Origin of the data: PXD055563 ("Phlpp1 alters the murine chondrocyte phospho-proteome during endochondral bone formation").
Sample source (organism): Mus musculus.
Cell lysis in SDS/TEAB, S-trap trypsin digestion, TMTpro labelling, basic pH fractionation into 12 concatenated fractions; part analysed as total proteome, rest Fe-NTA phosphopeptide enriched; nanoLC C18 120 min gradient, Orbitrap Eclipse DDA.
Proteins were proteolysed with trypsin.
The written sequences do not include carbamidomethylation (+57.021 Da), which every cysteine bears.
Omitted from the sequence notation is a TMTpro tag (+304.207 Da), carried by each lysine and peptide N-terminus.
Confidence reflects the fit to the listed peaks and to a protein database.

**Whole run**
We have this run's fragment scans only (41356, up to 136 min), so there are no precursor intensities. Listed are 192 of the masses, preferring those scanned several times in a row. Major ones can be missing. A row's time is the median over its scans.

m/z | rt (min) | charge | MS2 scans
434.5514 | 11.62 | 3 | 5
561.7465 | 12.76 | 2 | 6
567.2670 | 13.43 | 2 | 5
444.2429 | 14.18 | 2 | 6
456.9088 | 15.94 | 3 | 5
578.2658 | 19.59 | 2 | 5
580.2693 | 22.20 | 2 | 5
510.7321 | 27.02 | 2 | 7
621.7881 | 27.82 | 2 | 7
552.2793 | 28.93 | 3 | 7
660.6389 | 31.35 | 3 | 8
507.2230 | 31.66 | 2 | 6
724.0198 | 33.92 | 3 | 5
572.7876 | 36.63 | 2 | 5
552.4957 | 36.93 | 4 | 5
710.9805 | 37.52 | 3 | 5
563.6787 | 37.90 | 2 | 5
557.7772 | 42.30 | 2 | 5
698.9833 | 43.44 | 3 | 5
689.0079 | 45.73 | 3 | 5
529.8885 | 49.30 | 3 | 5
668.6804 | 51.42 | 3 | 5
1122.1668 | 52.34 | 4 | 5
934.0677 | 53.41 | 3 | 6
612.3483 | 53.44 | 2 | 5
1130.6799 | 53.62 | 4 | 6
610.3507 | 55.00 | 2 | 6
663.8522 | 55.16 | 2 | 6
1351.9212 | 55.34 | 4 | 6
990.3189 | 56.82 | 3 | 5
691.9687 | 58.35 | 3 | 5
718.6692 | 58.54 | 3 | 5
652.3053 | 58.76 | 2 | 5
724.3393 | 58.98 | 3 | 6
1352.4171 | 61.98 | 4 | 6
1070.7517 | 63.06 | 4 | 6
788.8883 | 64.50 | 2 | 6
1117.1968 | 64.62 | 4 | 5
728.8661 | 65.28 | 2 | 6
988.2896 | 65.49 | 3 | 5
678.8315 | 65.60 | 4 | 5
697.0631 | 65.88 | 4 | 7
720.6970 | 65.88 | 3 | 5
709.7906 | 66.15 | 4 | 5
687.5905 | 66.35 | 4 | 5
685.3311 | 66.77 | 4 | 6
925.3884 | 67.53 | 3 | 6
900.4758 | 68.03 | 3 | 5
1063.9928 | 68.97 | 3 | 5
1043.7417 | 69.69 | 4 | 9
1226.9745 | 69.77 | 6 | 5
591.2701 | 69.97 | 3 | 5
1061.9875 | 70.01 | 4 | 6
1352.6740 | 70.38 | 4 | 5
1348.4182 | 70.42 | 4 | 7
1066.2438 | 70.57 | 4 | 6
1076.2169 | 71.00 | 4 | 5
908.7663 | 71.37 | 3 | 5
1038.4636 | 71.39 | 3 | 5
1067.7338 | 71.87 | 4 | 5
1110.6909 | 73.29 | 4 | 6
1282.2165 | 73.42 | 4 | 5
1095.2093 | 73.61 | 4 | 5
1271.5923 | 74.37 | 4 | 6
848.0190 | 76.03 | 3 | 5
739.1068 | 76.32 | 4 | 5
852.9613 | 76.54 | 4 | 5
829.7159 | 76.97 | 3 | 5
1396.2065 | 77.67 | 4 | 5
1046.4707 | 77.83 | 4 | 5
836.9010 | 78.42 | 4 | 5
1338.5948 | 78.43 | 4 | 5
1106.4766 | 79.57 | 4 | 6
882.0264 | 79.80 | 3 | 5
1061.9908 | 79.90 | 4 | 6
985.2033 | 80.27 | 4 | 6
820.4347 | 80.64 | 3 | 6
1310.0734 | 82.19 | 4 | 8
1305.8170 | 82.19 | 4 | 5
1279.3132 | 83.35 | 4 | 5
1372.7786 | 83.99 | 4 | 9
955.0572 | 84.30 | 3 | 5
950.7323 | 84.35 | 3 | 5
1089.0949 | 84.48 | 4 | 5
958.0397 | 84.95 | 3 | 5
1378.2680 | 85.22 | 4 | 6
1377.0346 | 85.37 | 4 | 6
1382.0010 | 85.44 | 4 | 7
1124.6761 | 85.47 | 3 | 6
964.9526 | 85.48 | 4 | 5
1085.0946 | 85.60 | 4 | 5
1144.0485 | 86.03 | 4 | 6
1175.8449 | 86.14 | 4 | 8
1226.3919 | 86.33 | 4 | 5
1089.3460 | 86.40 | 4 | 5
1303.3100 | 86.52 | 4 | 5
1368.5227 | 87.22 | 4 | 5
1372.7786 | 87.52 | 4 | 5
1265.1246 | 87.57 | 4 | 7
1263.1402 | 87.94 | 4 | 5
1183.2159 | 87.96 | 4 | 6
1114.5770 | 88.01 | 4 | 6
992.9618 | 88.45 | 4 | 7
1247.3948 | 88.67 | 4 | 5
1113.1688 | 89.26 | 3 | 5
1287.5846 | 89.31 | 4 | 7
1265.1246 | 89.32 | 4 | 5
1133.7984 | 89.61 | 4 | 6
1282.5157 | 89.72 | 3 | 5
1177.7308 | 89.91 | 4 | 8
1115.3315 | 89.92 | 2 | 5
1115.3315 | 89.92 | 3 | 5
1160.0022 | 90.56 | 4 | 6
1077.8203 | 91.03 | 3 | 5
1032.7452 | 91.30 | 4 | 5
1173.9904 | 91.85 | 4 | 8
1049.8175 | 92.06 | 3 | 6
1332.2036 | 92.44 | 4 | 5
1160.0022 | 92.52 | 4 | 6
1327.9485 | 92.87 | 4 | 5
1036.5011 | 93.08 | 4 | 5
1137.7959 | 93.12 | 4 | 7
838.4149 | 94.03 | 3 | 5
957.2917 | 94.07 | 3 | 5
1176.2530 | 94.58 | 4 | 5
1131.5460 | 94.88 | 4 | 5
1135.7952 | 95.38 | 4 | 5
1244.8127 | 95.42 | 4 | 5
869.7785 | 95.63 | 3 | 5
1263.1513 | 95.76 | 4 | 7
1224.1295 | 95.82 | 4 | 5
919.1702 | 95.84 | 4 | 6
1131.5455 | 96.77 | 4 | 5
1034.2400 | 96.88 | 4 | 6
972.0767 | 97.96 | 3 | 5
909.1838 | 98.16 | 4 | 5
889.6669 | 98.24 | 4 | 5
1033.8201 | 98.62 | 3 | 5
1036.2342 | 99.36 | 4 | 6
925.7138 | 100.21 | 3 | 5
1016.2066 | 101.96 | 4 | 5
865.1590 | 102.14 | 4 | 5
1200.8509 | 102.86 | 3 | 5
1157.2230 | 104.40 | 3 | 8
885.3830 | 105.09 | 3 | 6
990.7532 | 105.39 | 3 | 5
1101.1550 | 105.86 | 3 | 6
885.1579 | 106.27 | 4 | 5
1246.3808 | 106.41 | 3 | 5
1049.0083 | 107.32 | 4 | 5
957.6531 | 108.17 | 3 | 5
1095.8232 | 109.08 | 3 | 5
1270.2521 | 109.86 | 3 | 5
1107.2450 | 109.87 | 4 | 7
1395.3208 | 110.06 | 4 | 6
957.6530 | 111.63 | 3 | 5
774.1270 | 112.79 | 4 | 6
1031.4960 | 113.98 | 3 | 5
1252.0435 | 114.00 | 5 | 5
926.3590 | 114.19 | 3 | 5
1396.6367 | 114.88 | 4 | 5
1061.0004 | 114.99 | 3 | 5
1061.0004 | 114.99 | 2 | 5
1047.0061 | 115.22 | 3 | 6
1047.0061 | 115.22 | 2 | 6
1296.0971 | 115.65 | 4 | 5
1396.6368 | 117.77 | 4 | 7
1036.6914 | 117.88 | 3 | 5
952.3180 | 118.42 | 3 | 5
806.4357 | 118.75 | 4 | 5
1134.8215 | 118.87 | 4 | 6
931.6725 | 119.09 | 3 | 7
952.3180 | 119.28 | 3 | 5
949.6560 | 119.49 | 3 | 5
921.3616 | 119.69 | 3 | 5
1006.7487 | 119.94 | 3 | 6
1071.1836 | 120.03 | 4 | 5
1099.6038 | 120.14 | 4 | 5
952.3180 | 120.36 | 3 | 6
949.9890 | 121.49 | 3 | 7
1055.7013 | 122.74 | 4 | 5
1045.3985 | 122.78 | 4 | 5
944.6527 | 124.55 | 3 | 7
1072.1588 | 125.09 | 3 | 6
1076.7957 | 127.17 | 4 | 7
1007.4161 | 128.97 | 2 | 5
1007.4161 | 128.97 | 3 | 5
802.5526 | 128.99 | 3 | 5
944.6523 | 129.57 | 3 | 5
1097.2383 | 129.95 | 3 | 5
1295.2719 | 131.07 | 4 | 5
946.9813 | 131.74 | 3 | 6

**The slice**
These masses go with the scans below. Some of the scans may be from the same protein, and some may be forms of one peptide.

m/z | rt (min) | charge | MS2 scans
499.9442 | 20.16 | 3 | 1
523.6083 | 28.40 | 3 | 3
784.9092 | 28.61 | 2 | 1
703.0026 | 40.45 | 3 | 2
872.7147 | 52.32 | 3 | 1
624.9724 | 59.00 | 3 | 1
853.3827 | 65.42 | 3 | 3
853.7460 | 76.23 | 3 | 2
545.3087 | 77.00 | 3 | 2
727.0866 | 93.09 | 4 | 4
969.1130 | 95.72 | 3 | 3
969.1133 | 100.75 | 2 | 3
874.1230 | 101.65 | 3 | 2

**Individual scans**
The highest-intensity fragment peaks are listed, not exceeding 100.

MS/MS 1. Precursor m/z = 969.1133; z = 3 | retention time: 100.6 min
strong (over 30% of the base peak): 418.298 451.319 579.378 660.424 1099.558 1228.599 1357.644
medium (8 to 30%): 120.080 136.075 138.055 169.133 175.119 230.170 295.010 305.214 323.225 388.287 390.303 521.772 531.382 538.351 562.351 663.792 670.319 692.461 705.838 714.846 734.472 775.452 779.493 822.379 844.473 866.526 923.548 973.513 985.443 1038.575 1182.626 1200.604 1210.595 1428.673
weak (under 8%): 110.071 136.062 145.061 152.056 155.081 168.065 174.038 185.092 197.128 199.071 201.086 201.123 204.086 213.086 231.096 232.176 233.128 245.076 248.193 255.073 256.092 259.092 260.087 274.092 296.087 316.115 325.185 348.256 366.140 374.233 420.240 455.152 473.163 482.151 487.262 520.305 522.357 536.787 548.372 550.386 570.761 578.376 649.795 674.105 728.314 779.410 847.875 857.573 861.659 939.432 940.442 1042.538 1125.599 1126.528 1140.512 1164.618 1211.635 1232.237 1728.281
Hits:
#1 LLEDS[Phospho]ESGEEAVGS[Phospho]N[Deamidated]GSSLQK 0.85
#2 anything else 0.15
Protein: Pre-mRNA-splicing factor ATP-dependent RNA helicase DHX16 (Dhx16, Q921Y1)
Fragment annotation: int. N[Deamidated]GS = 260.09 | intact tag = 305.21 | int. GEE = 316.12 | a(1) = 390.30 | b(1) = 418.30 | y(1) = 451.32 | b(2) = 531.38 | y(2)-NH3 = 562.35 | y(2) = 579.38 | b(3) = 660.42 | y(3) = 692.46 | b(4) = 775.45 | y(4) = 779.49 | b(5)-H3PO4 = 844.47 | y(5) = 866.53 | y(6) = 923.55 | b(6)-H3PO4 = 973.51 | y(7) = 1038.58 | b(7)-H2O = 1140.51 | y(9)-H3PO4 = 1164.62

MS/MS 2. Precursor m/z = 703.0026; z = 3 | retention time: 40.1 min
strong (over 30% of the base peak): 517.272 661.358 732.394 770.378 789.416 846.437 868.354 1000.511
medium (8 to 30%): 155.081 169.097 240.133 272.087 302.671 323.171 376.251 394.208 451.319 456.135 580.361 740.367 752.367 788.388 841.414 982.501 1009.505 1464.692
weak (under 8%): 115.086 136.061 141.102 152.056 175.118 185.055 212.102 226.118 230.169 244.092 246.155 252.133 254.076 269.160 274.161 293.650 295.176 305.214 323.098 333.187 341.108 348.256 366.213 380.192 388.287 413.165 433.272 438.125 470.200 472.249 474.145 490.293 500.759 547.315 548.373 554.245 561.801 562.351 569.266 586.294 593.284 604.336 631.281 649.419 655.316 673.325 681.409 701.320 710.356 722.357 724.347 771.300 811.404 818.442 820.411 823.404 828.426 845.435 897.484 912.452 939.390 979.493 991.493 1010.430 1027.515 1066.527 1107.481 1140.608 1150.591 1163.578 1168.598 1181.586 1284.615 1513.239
Hits:
#1 AGGGGGAGGPGPAAPSS[Phospho]PSSAR 0.98
Protein: ubiquitinyl hydrolase 1 (Usp31, E9Q6Y8)
Fragment annotation: int. PA-CO = 141.10 | int. GP = 155.08 | int. PA = 169.10 | y(1) = 175.12 | int. GGP = 212.10 | int. GPA = 226.12 | int. PAA = 240.13 | y(2) = 246.16 | int. PGP = 252.13 | y(6)-H3PO4++ = 293.65 | intact tag = 305.21 | int. PGPA = 323.17 | y(3) = 333.19 | a(1) = 348.26 | b(1) = 376.25 | int. PGPAA = 394.21 | b(2) = 433.27 | y(9)++ = 470.20 | b(3) = 490.29 | y(5) = 517.27 | b(4) = 547.32 | y(11)++ = 554.25 | y(6)-H3PO4 = 586.29 | b(5) = 604.34 | y(13)++ = 631.28 | b(6) = 661.36 | y(7)-H3PO4 = 673.33 | b(7) = 732.39 | y(8)-H3PO4 = 770.38 | y(7) = 771.30 | b(8) = 789.42 | a(9) = 818.44 | b(9)-H2O = 828.43 | y(9)-H3PO4 = 841.41 | b(9) = 846.44 | y(8) = 868.35 | y(10)-H3PO4 = 912.45 | y(9) = 939.39 | b(11)-H2O = 982.50 | b(11) = 1000.51 | y(11)-H3PO4 = 1009.51 | y(10) = 1010.43 | y(12)-H3PO4 = 1066.53 | y(11) = 1107.48 | a(13) = 1140.61 | b(13)-H2O = 1150.59 | y(13)-H3PO4 = 1163.58 | b(13) = 1168.60

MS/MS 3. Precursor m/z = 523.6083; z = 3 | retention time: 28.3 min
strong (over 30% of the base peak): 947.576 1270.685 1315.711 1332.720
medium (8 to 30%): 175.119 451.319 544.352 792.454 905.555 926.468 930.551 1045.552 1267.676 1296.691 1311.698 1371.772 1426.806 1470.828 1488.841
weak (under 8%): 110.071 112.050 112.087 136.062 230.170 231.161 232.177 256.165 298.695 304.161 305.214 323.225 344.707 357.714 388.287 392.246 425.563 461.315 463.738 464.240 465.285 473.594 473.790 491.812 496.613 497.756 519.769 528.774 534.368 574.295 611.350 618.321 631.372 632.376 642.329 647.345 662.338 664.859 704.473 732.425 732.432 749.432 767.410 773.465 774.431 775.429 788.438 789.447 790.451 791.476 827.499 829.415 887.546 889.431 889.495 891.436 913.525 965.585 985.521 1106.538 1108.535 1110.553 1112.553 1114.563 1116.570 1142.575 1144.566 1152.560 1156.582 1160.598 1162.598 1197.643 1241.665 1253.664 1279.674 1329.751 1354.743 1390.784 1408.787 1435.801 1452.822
Hits:
#1 RT[Phospho]TSQCK 0.75
#2 RTTS[Phospho]QCK 0.10
#3 anything else 0.15
Protein: Uridine-cytidine kinase-like 1 (Uckl1, Q91YL3)
Fragment annotation under the best match: immonium R-NH3 = 112.09 | b(1)++ = 231.16 | intact tag = 305.21 | y(1) = 451.32 | b(1) = 461.32 | b(2)-H3PO4 = 544.35 | y(2) = 611.35 | b(2) = 642.33 | b(4)-H3PO4 = 732.43

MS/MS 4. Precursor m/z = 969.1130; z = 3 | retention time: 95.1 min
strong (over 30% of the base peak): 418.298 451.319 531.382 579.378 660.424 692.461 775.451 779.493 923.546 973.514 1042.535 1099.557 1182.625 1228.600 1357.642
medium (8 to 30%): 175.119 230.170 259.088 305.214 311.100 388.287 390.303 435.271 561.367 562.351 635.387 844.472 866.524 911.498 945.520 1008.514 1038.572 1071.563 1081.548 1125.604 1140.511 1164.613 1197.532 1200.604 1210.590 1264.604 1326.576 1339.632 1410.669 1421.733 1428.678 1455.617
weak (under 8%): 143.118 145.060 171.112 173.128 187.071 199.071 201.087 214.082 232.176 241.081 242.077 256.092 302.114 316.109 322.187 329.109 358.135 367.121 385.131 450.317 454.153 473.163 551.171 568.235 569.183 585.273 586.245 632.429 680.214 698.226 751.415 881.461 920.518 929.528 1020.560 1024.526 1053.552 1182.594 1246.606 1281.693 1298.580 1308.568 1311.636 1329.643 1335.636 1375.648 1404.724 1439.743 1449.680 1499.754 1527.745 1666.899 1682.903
Hits:
#1 LLEDS[Phospho]ES[Phospho]GEEAVGSNGSSLQK via the M+1 peak 0.85
#2 anything else 0.15
Protein: Pre-mRNA-splicing factor ATP-dependent RNA helicase DHX16 (Dhx16, Q921Y1)
Fragment annotation: int. AV-CO = 143.12 | int. GS = 145.06 | int. AV = 171.11 | int. GE = 187.07 | int. EA = 201.09 | intact tag = 305.21 | a(1) = 390.30 | b(1) = 418.30 | y(1) = 451.32 | b(2) = 531.38 | y(2)-H2O = 561.37 | y(2)-NH3 = 562.35 | y(2) = 579.38 | a(3) = 632.43 | b(3) = 660.42 | y(3) = 692.46 | b(4) = 775.45 | y(4) = 779.49 | b(5)-H3PO4 = 844.47 | y(5) = 866.52 | y(6) = 923.55 | b(6)-H3PO4 = 973.51 | y(7)-NH3 = 1020.56 | b(7)-H3PO4 = 1140.51 | y(9)-NH3 = 1164.61 | b(8)-H3PO4 = 1197.53 | b(9)-H3PO4 = 1326.58 | b(10)-H3PO4 = 1455.62

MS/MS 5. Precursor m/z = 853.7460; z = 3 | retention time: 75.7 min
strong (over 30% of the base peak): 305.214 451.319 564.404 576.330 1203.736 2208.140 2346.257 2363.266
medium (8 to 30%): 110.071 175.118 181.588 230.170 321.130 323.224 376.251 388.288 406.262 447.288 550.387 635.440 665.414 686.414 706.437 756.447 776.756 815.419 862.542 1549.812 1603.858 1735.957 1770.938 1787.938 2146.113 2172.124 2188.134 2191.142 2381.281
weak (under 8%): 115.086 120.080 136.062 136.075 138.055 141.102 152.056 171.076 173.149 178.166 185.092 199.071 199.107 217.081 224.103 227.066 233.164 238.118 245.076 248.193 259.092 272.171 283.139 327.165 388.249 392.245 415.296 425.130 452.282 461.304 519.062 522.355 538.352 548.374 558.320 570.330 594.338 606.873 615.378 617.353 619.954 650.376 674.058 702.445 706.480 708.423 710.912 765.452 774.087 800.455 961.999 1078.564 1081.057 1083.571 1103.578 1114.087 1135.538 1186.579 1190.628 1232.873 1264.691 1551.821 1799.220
Hits:
#1 TTS[Phospho]PSS[Phospho]DTDLLDRPASK 0.45
#2 TTSPS[Phospho]S[Phospho]DTDLLDRPASK 0.20
#3 TTS[Phospho]PS[Phospho]SDTDLLDRPASK 0.15
#4 TTS[Phospho]PSSDT[Phospho]DLLDRPASK 0.05
Protein: PHD finger protein 12 (Phf12, Q5SPL2)
Fragment annotation under the best match: intact tag = 305.21 | b(1) = 406.26 | y(1) = 451.32 | y(2) = 538.35 | b(3)-H3PO4 = 576.33 | y(4) = 706.44 | y(5) = 862.54 | y(8) = 1203.74 | y(12)-H3PO4 = 1603.86 | y(14)-H3PO4 = 1787.94

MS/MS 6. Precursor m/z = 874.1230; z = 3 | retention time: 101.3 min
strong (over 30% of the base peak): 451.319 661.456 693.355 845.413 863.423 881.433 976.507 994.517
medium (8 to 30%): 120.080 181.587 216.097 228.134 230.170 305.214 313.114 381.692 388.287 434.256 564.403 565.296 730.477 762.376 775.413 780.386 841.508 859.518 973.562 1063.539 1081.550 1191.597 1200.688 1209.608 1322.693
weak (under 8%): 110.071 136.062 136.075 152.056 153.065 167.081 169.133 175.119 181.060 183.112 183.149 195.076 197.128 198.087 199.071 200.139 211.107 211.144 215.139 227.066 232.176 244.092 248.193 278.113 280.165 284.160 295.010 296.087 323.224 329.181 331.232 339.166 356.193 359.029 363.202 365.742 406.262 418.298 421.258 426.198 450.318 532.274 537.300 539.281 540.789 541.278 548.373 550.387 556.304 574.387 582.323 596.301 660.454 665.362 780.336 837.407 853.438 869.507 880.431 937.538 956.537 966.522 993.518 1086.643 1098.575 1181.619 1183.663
Hits:
#1 EMQSTLSQLNLNES[Phospho]PIK 0.99
Protein: BRCA1-A complex subunit RAP80 (Uimc1, Q5U5Q9)
Fragment annotation: int. PI-CO = 183.15 | int. TL-H2O = 197.13 | int. QS-H2O = 198.09 | int. LN-CO = 200.14 | int. PI = 211.14 | int. TL = 215.14 | int. QS = 216.10 | int. LN = 228.13 | int. NE = 244.09 | intact tag = 305.21 | int. LSQ = 329.18 | y(3)++ = 331.23 | int. QLN = 356.19 | y(4)-H3PO4++ = 365.74 | a(1) = 406.26 | b(1) = 434.26 | y(1) = 451.32 | a(2) = 537.30 | y(2) = 564.40 | b(2) = 565.30 | y(3) = 661.46 | a(3) = 665.36 | b(3) = 693.36 | y(4)-H3PO4 = 730.48 | b(4)-H2O = 762.38 | b(4) = 780.39 | a(5) = 853.44 | y(5)-H3PO4 = 859.52 | b(5)-H2O = 863.42 | b(5) = 881.43 | a(6) = 966.52 | y(6)-H3PO4 = 973.56 | b(6)-H2O = 976.51 | b(6) = 994.52 | b(7)-H2O = 1063.54 | b(7) = 1081.55 | y(7)-H3PO4 = 1086.64 | a(8) = 1181.62 | b(8)-H2O = 1191.60 | y(8)-H3PO4 = 1200.69 | b(8) = 1209.61 | b(9) = 1322.69

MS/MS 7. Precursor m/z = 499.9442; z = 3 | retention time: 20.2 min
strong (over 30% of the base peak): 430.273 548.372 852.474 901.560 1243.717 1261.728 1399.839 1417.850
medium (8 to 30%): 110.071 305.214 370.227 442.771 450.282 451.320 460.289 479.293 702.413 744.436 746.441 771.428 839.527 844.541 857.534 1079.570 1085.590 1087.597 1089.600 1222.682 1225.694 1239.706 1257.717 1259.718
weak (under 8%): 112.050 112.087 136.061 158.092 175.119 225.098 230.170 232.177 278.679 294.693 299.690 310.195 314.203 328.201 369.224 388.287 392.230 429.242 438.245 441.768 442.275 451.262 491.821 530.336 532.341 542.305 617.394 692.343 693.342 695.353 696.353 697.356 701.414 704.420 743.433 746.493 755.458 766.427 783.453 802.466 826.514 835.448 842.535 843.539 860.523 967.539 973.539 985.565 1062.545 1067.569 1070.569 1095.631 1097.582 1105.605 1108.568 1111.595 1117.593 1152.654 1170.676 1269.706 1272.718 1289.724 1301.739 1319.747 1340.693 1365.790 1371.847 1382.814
Hits:
#1 HRGQS[Phospho]PK 0.90
Protein: Selenocysteine insertion sequence-binding protein 2 (Secisbp2, Q3U1C4)
Fragment annotation: immonium H = 110.07 | immonium R-NH3 = 112.09 | b(2)++ = 299.69 | intact tag = 305.21 | b(3)++ = 328.20 | b(4)++ = 392.23 | b(1) = 442.28 | y(1) = 451.32 | y(2) = 548.37 | y(3)-H3PO4 = 617.39 | y(3)-H2O = 697.36 | a(4) = 755.46 | b(4)-NH3 = 766.43 | b(4) = 783.45 | y(5)-H3PO4 = 802.47 | b(5)-H3PO4 = 852.47

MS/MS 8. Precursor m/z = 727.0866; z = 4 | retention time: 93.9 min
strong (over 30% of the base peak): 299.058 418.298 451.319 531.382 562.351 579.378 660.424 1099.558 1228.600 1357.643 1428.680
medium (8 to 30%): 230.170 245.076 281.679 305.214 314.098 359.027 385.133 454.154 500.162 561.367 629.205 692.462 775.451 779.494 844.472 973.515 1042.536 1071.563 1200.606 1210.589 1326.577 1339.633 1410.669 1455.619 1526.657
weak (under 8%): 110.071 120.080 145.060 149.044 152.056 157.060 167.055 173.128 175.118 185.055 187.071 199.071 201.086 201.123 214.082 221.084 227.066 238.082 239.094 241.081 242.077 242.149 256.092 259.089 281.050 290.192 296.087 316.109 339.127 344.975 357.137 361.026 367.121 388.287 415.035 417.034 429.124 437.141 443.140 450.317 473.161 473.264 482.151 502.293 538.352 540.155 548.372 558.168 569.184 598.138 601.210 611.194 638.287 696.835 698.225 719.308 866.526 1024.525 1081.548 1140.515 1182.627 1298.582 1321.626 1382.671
The same neutral mass as scan 1, at another charge, but 7 min earlier. A modification may sit on another residue here, which would move the fragments between the two sites. Recurring here: scan 1's b(2), b(3), b(4), y(1), y(2), y(3), y(4) and y(5).
Hits:
#1 LLEDS[Phospho]ES[Phospho]GEEAVGSN[Deamidated]GSSLQK 0.90
Protein: Pre-mRNA-splicing factor ATP-dependent RNA helicase DHX16 (Dhx16, Q921Y1)
Fragment annotation: int. GS = 145.06 | int. SL-CO = 173.13 | int. GE = 187.07 | int. EA = 201.09 | int. SL = 201.12 | int. ED-H2O = 227.07 | int. LQ = 242.15 | int. ED = 245.08 | y(2)-NH3++ = 281.68 | y(2)++ = 290.19 | intact tag = 305.21 | b(1) = 418.30 | y(1) = 451.32 | b(2) = 531.38 | y(2)-H2O = 561.37 | y(2)-NH3 = 562.35 | y(2) = 579.38 | b(3) = 660.42 | y(3) = 692.46 | b(4) = 775.45 | y(4) = 779.49 | b(5)-H3PO4 = 844.47 | y(5) = 866.53 | b(6)-H3PO4 = 973.52 | b(7)-H3PO4 = 1140.52 | y(9) = 1182.63 | b(9)-H3PO4 = 1326.58 | b(10)-H3PO4 = 1455.62 | b(11)-H3PO4 = 1526.66

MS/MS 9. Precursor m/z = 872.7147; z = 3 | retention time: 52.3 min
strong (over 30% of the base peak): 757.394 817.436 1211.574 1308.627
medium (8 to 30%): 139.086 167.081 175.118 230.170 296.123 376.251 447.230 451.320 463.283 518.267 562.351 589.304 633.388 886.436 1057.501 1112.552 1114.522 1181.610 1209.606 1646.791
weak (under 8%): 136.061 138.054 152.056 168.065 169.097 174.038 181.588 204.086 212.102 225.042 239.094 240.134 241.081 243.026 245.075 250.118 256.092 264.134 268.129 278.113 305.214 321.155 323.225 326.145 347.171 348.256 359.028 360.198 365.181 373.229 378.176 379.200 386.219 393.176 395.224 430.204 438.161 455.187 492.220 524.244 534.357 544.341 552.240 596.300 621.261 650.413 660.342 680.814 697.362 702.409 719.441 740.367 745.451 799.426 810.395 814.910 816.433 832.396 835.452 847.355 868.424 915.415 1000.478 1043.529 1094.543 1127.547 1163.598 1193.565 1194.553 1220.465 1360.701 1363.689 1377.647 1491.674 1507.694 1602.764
Hits:
#1 ASVAS[Phospho]DPES[Phospho]PPGGNEPAAASGQR 0.99
Protein: mRNA cap guanine-N(7) methyltransferase (Rnmt, Q9D0L8)
Fragment annotation: int. PA = 169.10 | y(1) = 175.12 | int. PGG = 212.10 | int. PAA = 240.13 | intact tag = 305.21 | int. PGGN = 326.15 | a(1) = 348.26 | y(3) = 360.20 | b(1) = 376.25 | y(8)++ = 379.20 | y(4)-NH3 = 430.20 | y(4) = 447.23 | int. PGGNE = 455.19 | b(2) = 463.28 | y(5) = 518.27 | a(3) = 534.36 | b(3)-H2O = 544.34 | int. PPGGNE = 552.24 | b(3) = 562.35 | y(6) = 589.30 | b(4) = 633.39 | y(7) = 660.34 | b(5)-H3PO4 = 702.41 | y(8)-NH3 = 740.37 | y(8) = 757.39 | b(6)-H3PO4 = 817.44 | y(9)-H2O = 868.42 | y(9) = 886.44 | b(6) = 915.42 | y(10) = 1000.48 | b(8)-H3PO4 = 1043.53 | y(11) = 1057.50 | y(12) = 1114.52 | y(13)-H2O = 1193.57 | y(13)-NH3 = 1194.55 | y(13) = 1211.57 | y(14) = 1308.63 | y(15)-H3PO4 = 1377.65

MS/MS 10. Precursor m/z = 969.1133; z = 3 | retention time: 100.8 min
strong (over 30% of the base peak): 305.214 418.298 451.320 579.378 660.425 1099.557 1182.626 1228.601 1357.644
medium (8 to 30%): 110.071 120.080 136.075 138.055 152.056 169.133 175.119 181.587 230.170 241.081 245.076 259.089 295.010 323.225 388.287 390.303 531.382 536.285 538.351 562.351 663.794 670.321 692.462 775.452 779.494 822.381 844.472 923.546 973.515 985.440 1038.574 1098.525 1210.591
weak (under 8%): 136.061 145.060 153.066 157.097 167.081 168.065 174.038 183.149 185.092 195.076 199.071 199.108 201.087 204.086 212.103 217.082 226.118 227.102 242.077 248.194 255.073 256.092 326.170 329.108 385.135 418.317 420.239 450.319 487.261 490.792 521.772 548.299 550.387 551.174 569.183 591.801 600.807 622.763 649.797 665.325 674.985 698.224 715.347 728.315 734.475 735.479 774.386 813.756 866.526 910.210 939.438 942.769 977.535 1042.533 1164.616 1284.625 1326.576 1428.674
Same precursor as scan 1 and at about the same time. Shared peaks include that scan's b(4), y(1), y(2), y(3), y(4), y(5), y(6) and y(7).
Hits:
#1 LLEDS[Phospho]ESGEEAVGS[Phospho]N[Deamidated]GSSLQK 0.90
Protein: Pre-mRNA-splicing factor ATP-dependent RNA helicase DHX16 (Dhx16, Q921Y1)
Fragment annotation: intact tag = 305.21 | a(1) = 390.30 | b(1) = 418.30 | y(1) = 451.32 | b(2) = 531.38 | y(2)-NH3 = 562.35 | y(2) = 579.38 | b(3) = 660.43 | y(3) = 692.46 | b(4) = 775.45 | y(4) = 779.49 | b(5)-H3PO4 = 844.47 | y(5) = 866.53 | y(6) = 923.55 | b(6)-H3PO4 = 973.52 | y(7) = 1038.57 | y(9)-H3PO4 = 1164.62 | b(9)-H2O = 1326.58

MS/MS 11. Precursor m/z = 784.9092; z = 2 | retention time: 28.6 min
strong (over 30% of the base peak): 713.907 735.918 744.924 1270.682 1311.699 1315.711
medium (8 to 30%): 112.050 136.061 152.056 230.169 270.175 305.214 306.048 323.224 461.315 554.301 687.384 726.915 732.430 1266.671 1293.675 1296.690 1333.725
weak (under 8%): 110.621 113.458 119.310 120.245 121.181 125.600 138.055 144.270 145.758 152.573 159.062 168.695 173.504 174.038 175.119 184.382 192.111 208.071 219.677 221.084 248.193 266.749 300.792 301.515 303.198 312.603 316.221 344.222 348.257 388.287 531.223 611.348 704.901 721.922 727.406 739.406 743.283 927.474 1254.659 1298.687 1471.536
Hits:
#1 RT[Phospho]TSQCK 0.55
#2 RTTS[Phospho]QCK 0.25
#3 RTT[Phospho]SQCK 0.15
Protein: Uridine-cytidine kinase-like 1 (Uckl1, Q91YL3)
Fragment annotation under the best match: intact tag = 305.21 | b(1) = 461.32 | y(2) = 611.35 | b(4)-H3PO4 = 732.43 | p-H3PO4++ = 735.92 | y(3) = 739.41 | y(5) = 927.47

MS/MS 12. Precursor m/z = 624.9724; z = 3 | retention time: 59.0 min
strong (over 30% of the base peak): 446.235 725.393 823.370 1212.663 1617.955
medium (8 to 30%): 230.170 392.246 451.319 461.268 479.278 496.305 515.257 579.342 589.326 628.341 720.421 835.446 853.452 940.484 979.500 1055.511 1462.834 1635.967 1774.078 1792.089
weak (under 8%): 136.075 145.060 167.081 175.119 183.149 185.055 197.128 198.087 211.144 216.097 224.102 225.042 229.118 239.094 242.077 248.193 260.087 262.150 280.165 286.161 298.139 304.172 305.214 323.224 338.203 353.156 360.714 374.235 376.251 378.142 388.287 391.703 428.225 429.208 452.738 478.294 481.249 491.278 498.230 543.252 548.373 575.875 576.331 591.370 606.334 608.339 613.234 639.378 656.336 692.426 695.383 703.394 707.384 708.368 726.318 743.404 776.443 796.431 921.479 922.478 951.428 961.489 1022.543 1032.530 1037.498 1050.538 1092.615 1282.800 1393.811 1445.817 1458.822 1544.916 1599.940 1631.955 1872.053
Hits:
#1 SSQLDSGAPLS[Phospho]PSSR 0.99
Protein: ubiquitinyl hydrolase 1 (Usp31, E9Q6Y8)
Fragment annotation: int. SG = 145.06 | y(1) = 175.12 | int. PL-CO = 183.15 | int. SQ-H2O = 198.09 | int. PL = 211.14 | int. SQ = 216.10 | int. LD = 229.12 | int. DSG-H2O = 242.08 | int. DSG = 260.09 | y(2) = 262.15 | intact tag = 305.21 | int. PLS[Phospho] = 378.14 | b(1) = 392.25 | y(4)-H2O = 428.23 | y(4)-NH3 = 429.21 | y(4) = 446.24 | b(2)-H2O = 461.27 | b(2) = 479.28 | y(5)-H3PO4 = 515.26 | a(3) = 579.34 | b(3)-H2O = 589.33 | y(5) = 613.23 | y(6)-H3PO4 = 628.34 | a(4) = 692.43 | b(4)-NH3 = 703.39 | b(4) = 720.42 | y(7)-H3PO4 = 725.39 | y(6) = 726.32 | y(8)-H3PO4 = 796.43 | y(7) = 823.37 | b(5) = 835.45 | y(9)-H3PO4 = 853.45 | b(6) = 922.48 | y(10)-H3PO4 = 940.48 | y(9) = 951.43 | b(7)-H2O = 961.49 | b(7) = 979.50 | a(8) = 1022.54 | b(8)-H2O = 1032.53 | b(8) = 1050.54 | y(11)-H3PO4 = 1055.51

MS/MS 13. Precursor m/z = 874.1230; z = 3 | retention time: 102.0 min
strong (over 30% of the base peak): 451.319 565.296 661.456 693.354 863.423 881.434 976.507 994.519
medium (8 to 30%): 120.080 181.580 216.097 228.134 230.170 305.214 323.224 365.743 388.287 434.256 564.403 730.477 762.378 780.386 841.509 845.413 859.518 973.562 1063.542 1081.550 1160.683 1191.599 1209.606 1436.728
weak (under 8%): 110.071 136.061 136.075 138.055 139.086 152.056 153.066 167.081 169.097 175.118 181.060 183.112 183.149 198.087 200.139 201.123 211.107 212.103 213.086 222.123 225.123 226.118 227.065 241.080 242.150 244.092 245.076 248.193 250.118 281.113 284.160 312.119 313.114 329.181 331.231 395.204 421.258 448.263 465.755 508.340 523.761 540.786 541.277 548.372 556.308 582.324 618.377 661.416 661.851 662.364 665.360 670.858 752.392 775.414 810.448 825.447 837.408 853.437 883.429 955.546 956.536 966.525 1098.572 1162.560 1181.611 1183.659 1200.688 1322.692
Same precursor as scan 6. The peaks in common include scan 6's b(6), b(7), b(8), b(9), y(1), y(2), y(3) and y(3)++.
Hits:
#1 EMQSTLSQLNLNES[Phospho]PIK 0.99
Protein: BRCA1-A complex subunit RAP80 (Uimc1, Q5U5Q9)
Fragment annotation: int. LS-H2O = 183.11 | int. QS-H2O = 198.09 | int. LN-CO = 200.14 | int. LS = 201.12 | int. QS = 216.10 | int. LN = 228.13 | int. QL = 242.15 | int. NE = 244.09 | intact tag = 305.21 | int. LSQ = 329.18 | y(3)++ = 331.23 | y(4)-H3PO4++ = 365.74 | b(1) = 434.26 | y(1) = 451.32 | y(2) = 564.40 | b(2) = 565.30 | y(3) = 661.46 | a(3) = 665.36 | b(3) = 693.35 | y(4)-H3PO4 = 730.48 | a(4) = 752.39 | b(4)-H2O = 762.38 | b(4) = 780.39 | y(4)-H2O = 810.45 | a(5) = 853.44 | y(5)-H3PO4 = 859.52 | b(5)-H2O = 863.42 | b(5) = 881.43 | a(6) = 966.53 | y(6)-H3PO4 = 973.56 | b(6)-H2O = 976.51 | b(6) = 994.52 | b(7)-H2O = 1063.54 | b(7) = 1081.55 | a(8) = 1181.61 | b(8)-H2O = 1191.60 | y(8)-H3PO4 = 1200.69 | b(8) = 1209.61 | b(9) = 1322.69 | b(10) = 1436.73

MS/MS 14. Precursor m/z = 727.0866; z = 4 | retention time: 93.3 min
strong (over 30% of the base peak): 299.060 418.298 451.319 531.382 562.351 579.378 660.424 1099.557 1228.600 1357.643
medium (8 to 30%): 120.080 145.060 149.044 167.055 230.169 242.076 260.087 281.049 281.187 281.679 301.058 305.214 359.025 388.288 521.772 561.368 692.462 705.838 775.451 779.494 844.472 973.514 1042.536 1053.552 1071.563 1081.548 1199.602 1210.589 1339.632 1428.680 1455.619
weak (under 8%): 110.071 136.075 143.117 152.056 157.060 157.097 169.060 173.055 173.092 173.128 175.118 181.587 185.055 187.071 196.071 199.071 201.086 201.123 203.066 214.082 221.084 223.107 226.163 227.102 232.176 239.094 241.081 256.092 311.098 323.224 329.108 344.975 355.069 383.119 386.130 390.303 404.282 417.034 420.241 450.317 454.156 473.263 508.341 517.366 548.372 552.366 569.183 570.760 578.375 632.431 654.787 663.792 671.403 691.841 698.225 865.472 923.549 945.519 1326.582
The same precursor as scan 8. The peaks in common include that scan's b(1), b(2), b(3), b(4), y(1), y(2), y(3) and y(4).
Hits:
#1 LLEDS[Phospho]ES[Phospho]GEEAVGSN[Deamidated]GSSLQK 0.90
Protein: Pre-mRNA-splicing factor ATP-dependent RNA helicase DHX16 (Dhx16, Q921Y1)
Fragment annotation: y(1)++ = 226.16 | int. GSN[Deamidated]-H2O = 242.08 | int. GSN[Deamidated] = 260.09 | y(2)-NH3++ = 281.68 | intact tag = 305.21 | a(1) = 390.30 | b(1) = 418.30 | y(1) = 451.32 | b(2) = 531.38 | y(2)-H2O = 561.37 | y(2)-NH3 = 562.35 | y(2) = 579.38 | a(3) = 632.43 | b(3) = 660.42 | y(3) = 692.46 | b(4) = 775.45 | y(4) = 779.49 | b(5)-H3PO4 = 844.47 | y(6) = 923.55 | b(6)-H3PO4 = 973.51 | b(9)-H3PO4 = 1326.58 | b(10)-H3PO4 = 1455.62

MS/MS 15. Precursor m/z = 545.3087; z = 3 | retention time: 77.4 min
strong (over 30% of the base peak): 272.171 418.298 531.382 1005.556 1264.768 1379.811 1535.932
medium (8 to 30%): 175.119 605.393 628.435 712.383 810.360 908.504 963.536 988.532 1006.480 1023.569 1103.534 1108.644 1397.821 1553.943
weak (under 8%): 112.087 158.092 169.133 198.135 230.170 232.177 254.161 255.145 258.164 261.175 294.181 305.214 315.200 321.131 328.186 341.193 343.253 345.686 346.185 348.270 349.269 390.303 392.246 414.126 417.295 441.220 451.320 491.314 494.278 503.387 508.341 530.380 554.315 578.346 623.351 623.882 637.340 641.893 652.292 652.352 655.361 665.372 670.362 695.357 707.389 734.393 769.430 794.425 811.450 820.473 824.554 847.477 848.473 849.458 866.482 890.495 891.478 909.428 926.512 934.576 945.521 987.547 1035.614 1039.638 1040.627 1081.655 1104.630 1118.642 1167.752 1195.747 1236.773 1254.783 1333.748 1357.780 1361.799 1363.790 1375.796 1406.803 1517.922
Hits:
#1 LLPPVGTGRS[Phospho]PR 0.99
Protein: Uridine-cytidine kinase-like 1 (Uckl1, Q91YL3)
Fragment annotation: immonium R-NH3 = 112.09 | y(1)-NH3 = 158.09 | y(1) = 175.12 | y(2)-H2O = 254.16 | y(2)-NH3 = 255.15 | y(2) = 272.17 | int. PPV = 294.18 | intact tag = 305.21 | y(6)-H3PO4++ = 328.19 | y(3)-H3PO4 = 341.19 | a(1) = 390.30 | b(1) = 418.30 | a(2) = 503.39 | b(2) = 531.38 | y(5)-H3PO4 = 554.32 | b(3) = 628.44 | y(5) = 652.29 | y(6)-H3PO4 = 655.36 | y(7)-H3PO4 = 712.38 | y(7) = 810.36 | y(8)-H3PO4 = 811.45 | b(5) = 824.55 | y(9)-H3PO4 = 908.50 | y(8) = 909.43 | y(10)-H3PO4 = 1005.56 | y(9) = 1006.48 | b(8) = 1039.64 | y(10) = 1103.53 | y(11)-H3PO4 = 1118.64 | a(9) = 1167.75 | b(9) = 1195.75 | b(10)-H3PO4 = 1264.77

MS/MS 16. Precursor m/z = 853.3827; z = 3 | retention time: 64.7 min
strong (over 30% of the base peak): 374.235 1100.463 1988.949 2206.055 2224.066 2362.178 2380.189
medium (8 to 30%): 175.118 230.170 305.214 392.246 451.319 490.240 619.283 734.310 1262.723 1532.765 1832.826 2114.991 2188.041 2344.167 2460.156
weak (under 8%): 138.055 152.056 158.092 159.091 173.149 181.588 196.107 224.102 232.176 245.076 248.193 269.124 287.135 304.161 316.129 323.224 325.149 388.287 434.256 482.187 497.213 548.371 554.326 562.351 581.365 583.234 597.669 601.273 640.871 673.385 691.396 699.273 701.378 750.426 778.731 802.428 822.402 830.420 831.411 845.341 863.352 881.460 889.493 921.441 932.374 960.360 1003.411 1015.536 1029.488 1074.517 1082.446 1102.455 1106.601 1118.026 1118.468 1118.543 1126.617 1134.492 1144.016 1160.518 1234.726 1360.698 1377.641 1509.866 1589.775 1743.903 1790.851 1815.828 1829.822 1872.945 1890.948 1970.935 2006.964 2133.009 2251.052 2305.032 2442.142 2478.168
Hits:
#1 S[Phospho]PTEEKPAS[Phospho]EDEWER 0.90
#2 SPT[Phospho]EEKPAS[Phospho]EDEWER 0.05
Protein: Pre-mRNA-splicing factor ATP-dependent RNA helicase DHX16 (Dhx16, Q921Y1)
Fragment annotation under the best match: y(1)-NH3 = 158.09 | immonium W = 159.09 | y(1) = 175.12 | y(2)-NH3 = 287.14 | y(2) = 304.16 | intact tag = 305.21 | y(3) = 490.24 | y(4)-H2O = 601.27 | y(4) = 619.28 | int. EEK-H2O = 673.39 | int. EEK = 691.40 | b(4)-H3PO4 = 701.38 | y(5) = 734.31 | b(5)-H3PO4 = 830.42 | y(11)-H3PO4++ = 831.41 | y(6)-H2O = 845.34 | y(6) = 863.35 | int. PTEEK = 889.49 | b(11)-H3PO4++ = 921.44 | y(7)-H3PO4 = 932.37 | y(8)-H3PO4 = 1003.41 | y(9)-H3PO4 = 1100.46 | b(6)-H3PO4 = 1262.72 | b(6) = 1360.70 | y(10)-H3PO4 = 1532.77 | y(12)-H3PO4 = 1790.85 | b(12)-H3PO4 = 1970.94 | y(14)-H3PO4 = 1988.95

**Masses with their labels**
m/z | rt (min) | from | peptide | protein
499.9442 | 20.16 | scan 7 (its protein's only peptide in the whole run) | HRGQS[Phospho]PK | Secisbp2 (rests on one peptide)
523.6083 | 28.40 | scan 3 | RT[Phospho]TSQCK (site uncertain) | Uckl1
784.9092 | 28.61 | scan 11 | RT[Phospho]TSQCK (site uncertain) | Uckl1
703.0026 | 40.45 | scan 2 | AGGGGGAGGPGPAAPSS[Phospho]PSSAR | Usp31
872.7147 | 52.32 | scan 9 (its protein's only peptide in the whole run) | ASVAS[Phospho]DPES[Phospho]PPGGNEPAAASGQR | Rnmt (rests on one peptide)
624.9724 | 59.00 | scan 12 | SSQLDSGAPLS[Phospho]PSSR | Usp31
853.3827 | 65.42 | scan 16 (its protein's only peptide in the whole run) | S[Phospho]PTEEKPAS[Phospho]EDEWER (site uncertain) | Dhx16 (rests on one peptide)
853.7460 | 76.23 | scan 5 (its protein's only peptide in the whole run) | TTS[Phospho]PSS[Phospho]DTDLLDRPASK (site uncertain) | Phf12 (rests on one peptide)
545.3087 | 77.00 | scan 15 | LLPPVGTGRS[Phospho]PR | Uckl1
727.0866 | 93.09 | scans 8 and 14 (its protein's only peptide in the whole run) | LLEDS[Phospho]ES[Phospho]GEEAVGSN[Deamidated]GSSLQK | Dhx16 (rests on one peptide)
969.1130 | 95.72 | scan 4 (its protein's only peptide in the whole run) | LLEDS[Phospho]ES[Phospho]GEEAVGSNGSSLQK via the M+1 peak | Dhx16 (rests on one peptide)
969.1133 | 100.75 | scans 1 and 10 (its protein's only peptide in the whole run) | LLEDS[Phospho]ESGEEAVGS[Phospho]N[Deamidated]GSSLQK | Dhx16 (rests on one peptide)
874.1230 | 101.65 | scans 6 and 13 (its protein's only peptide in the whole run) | EMQSTLSQLNLNES[Phospho]PIK | Uimc1 (rests on one peptide)

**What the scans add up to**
- Scans 1, 4, 8, 10, 14 and 16: 2 peptides of Pre-mRNA-splicing factor ATP-dependent RNA helicase DHX16 (Dhx16, Q921Y1). These scans cover residues 99-119 and 155-169 of its 1044 residues.
- Scans 2 and 12: 2 peptides of ubiquitinyl hydrolase 1 (Usp31, E9Q6Y8). These scans cover residues 33-54 and 1305-1319 of its 1344 residues.
- Scans 3, 11 and 15: 2 peptides of Uridine-cytidine kinase-like 1 (Uckl1, Q91YL3). These scans cover residues 47-58 and 60-66 of its 548 residues.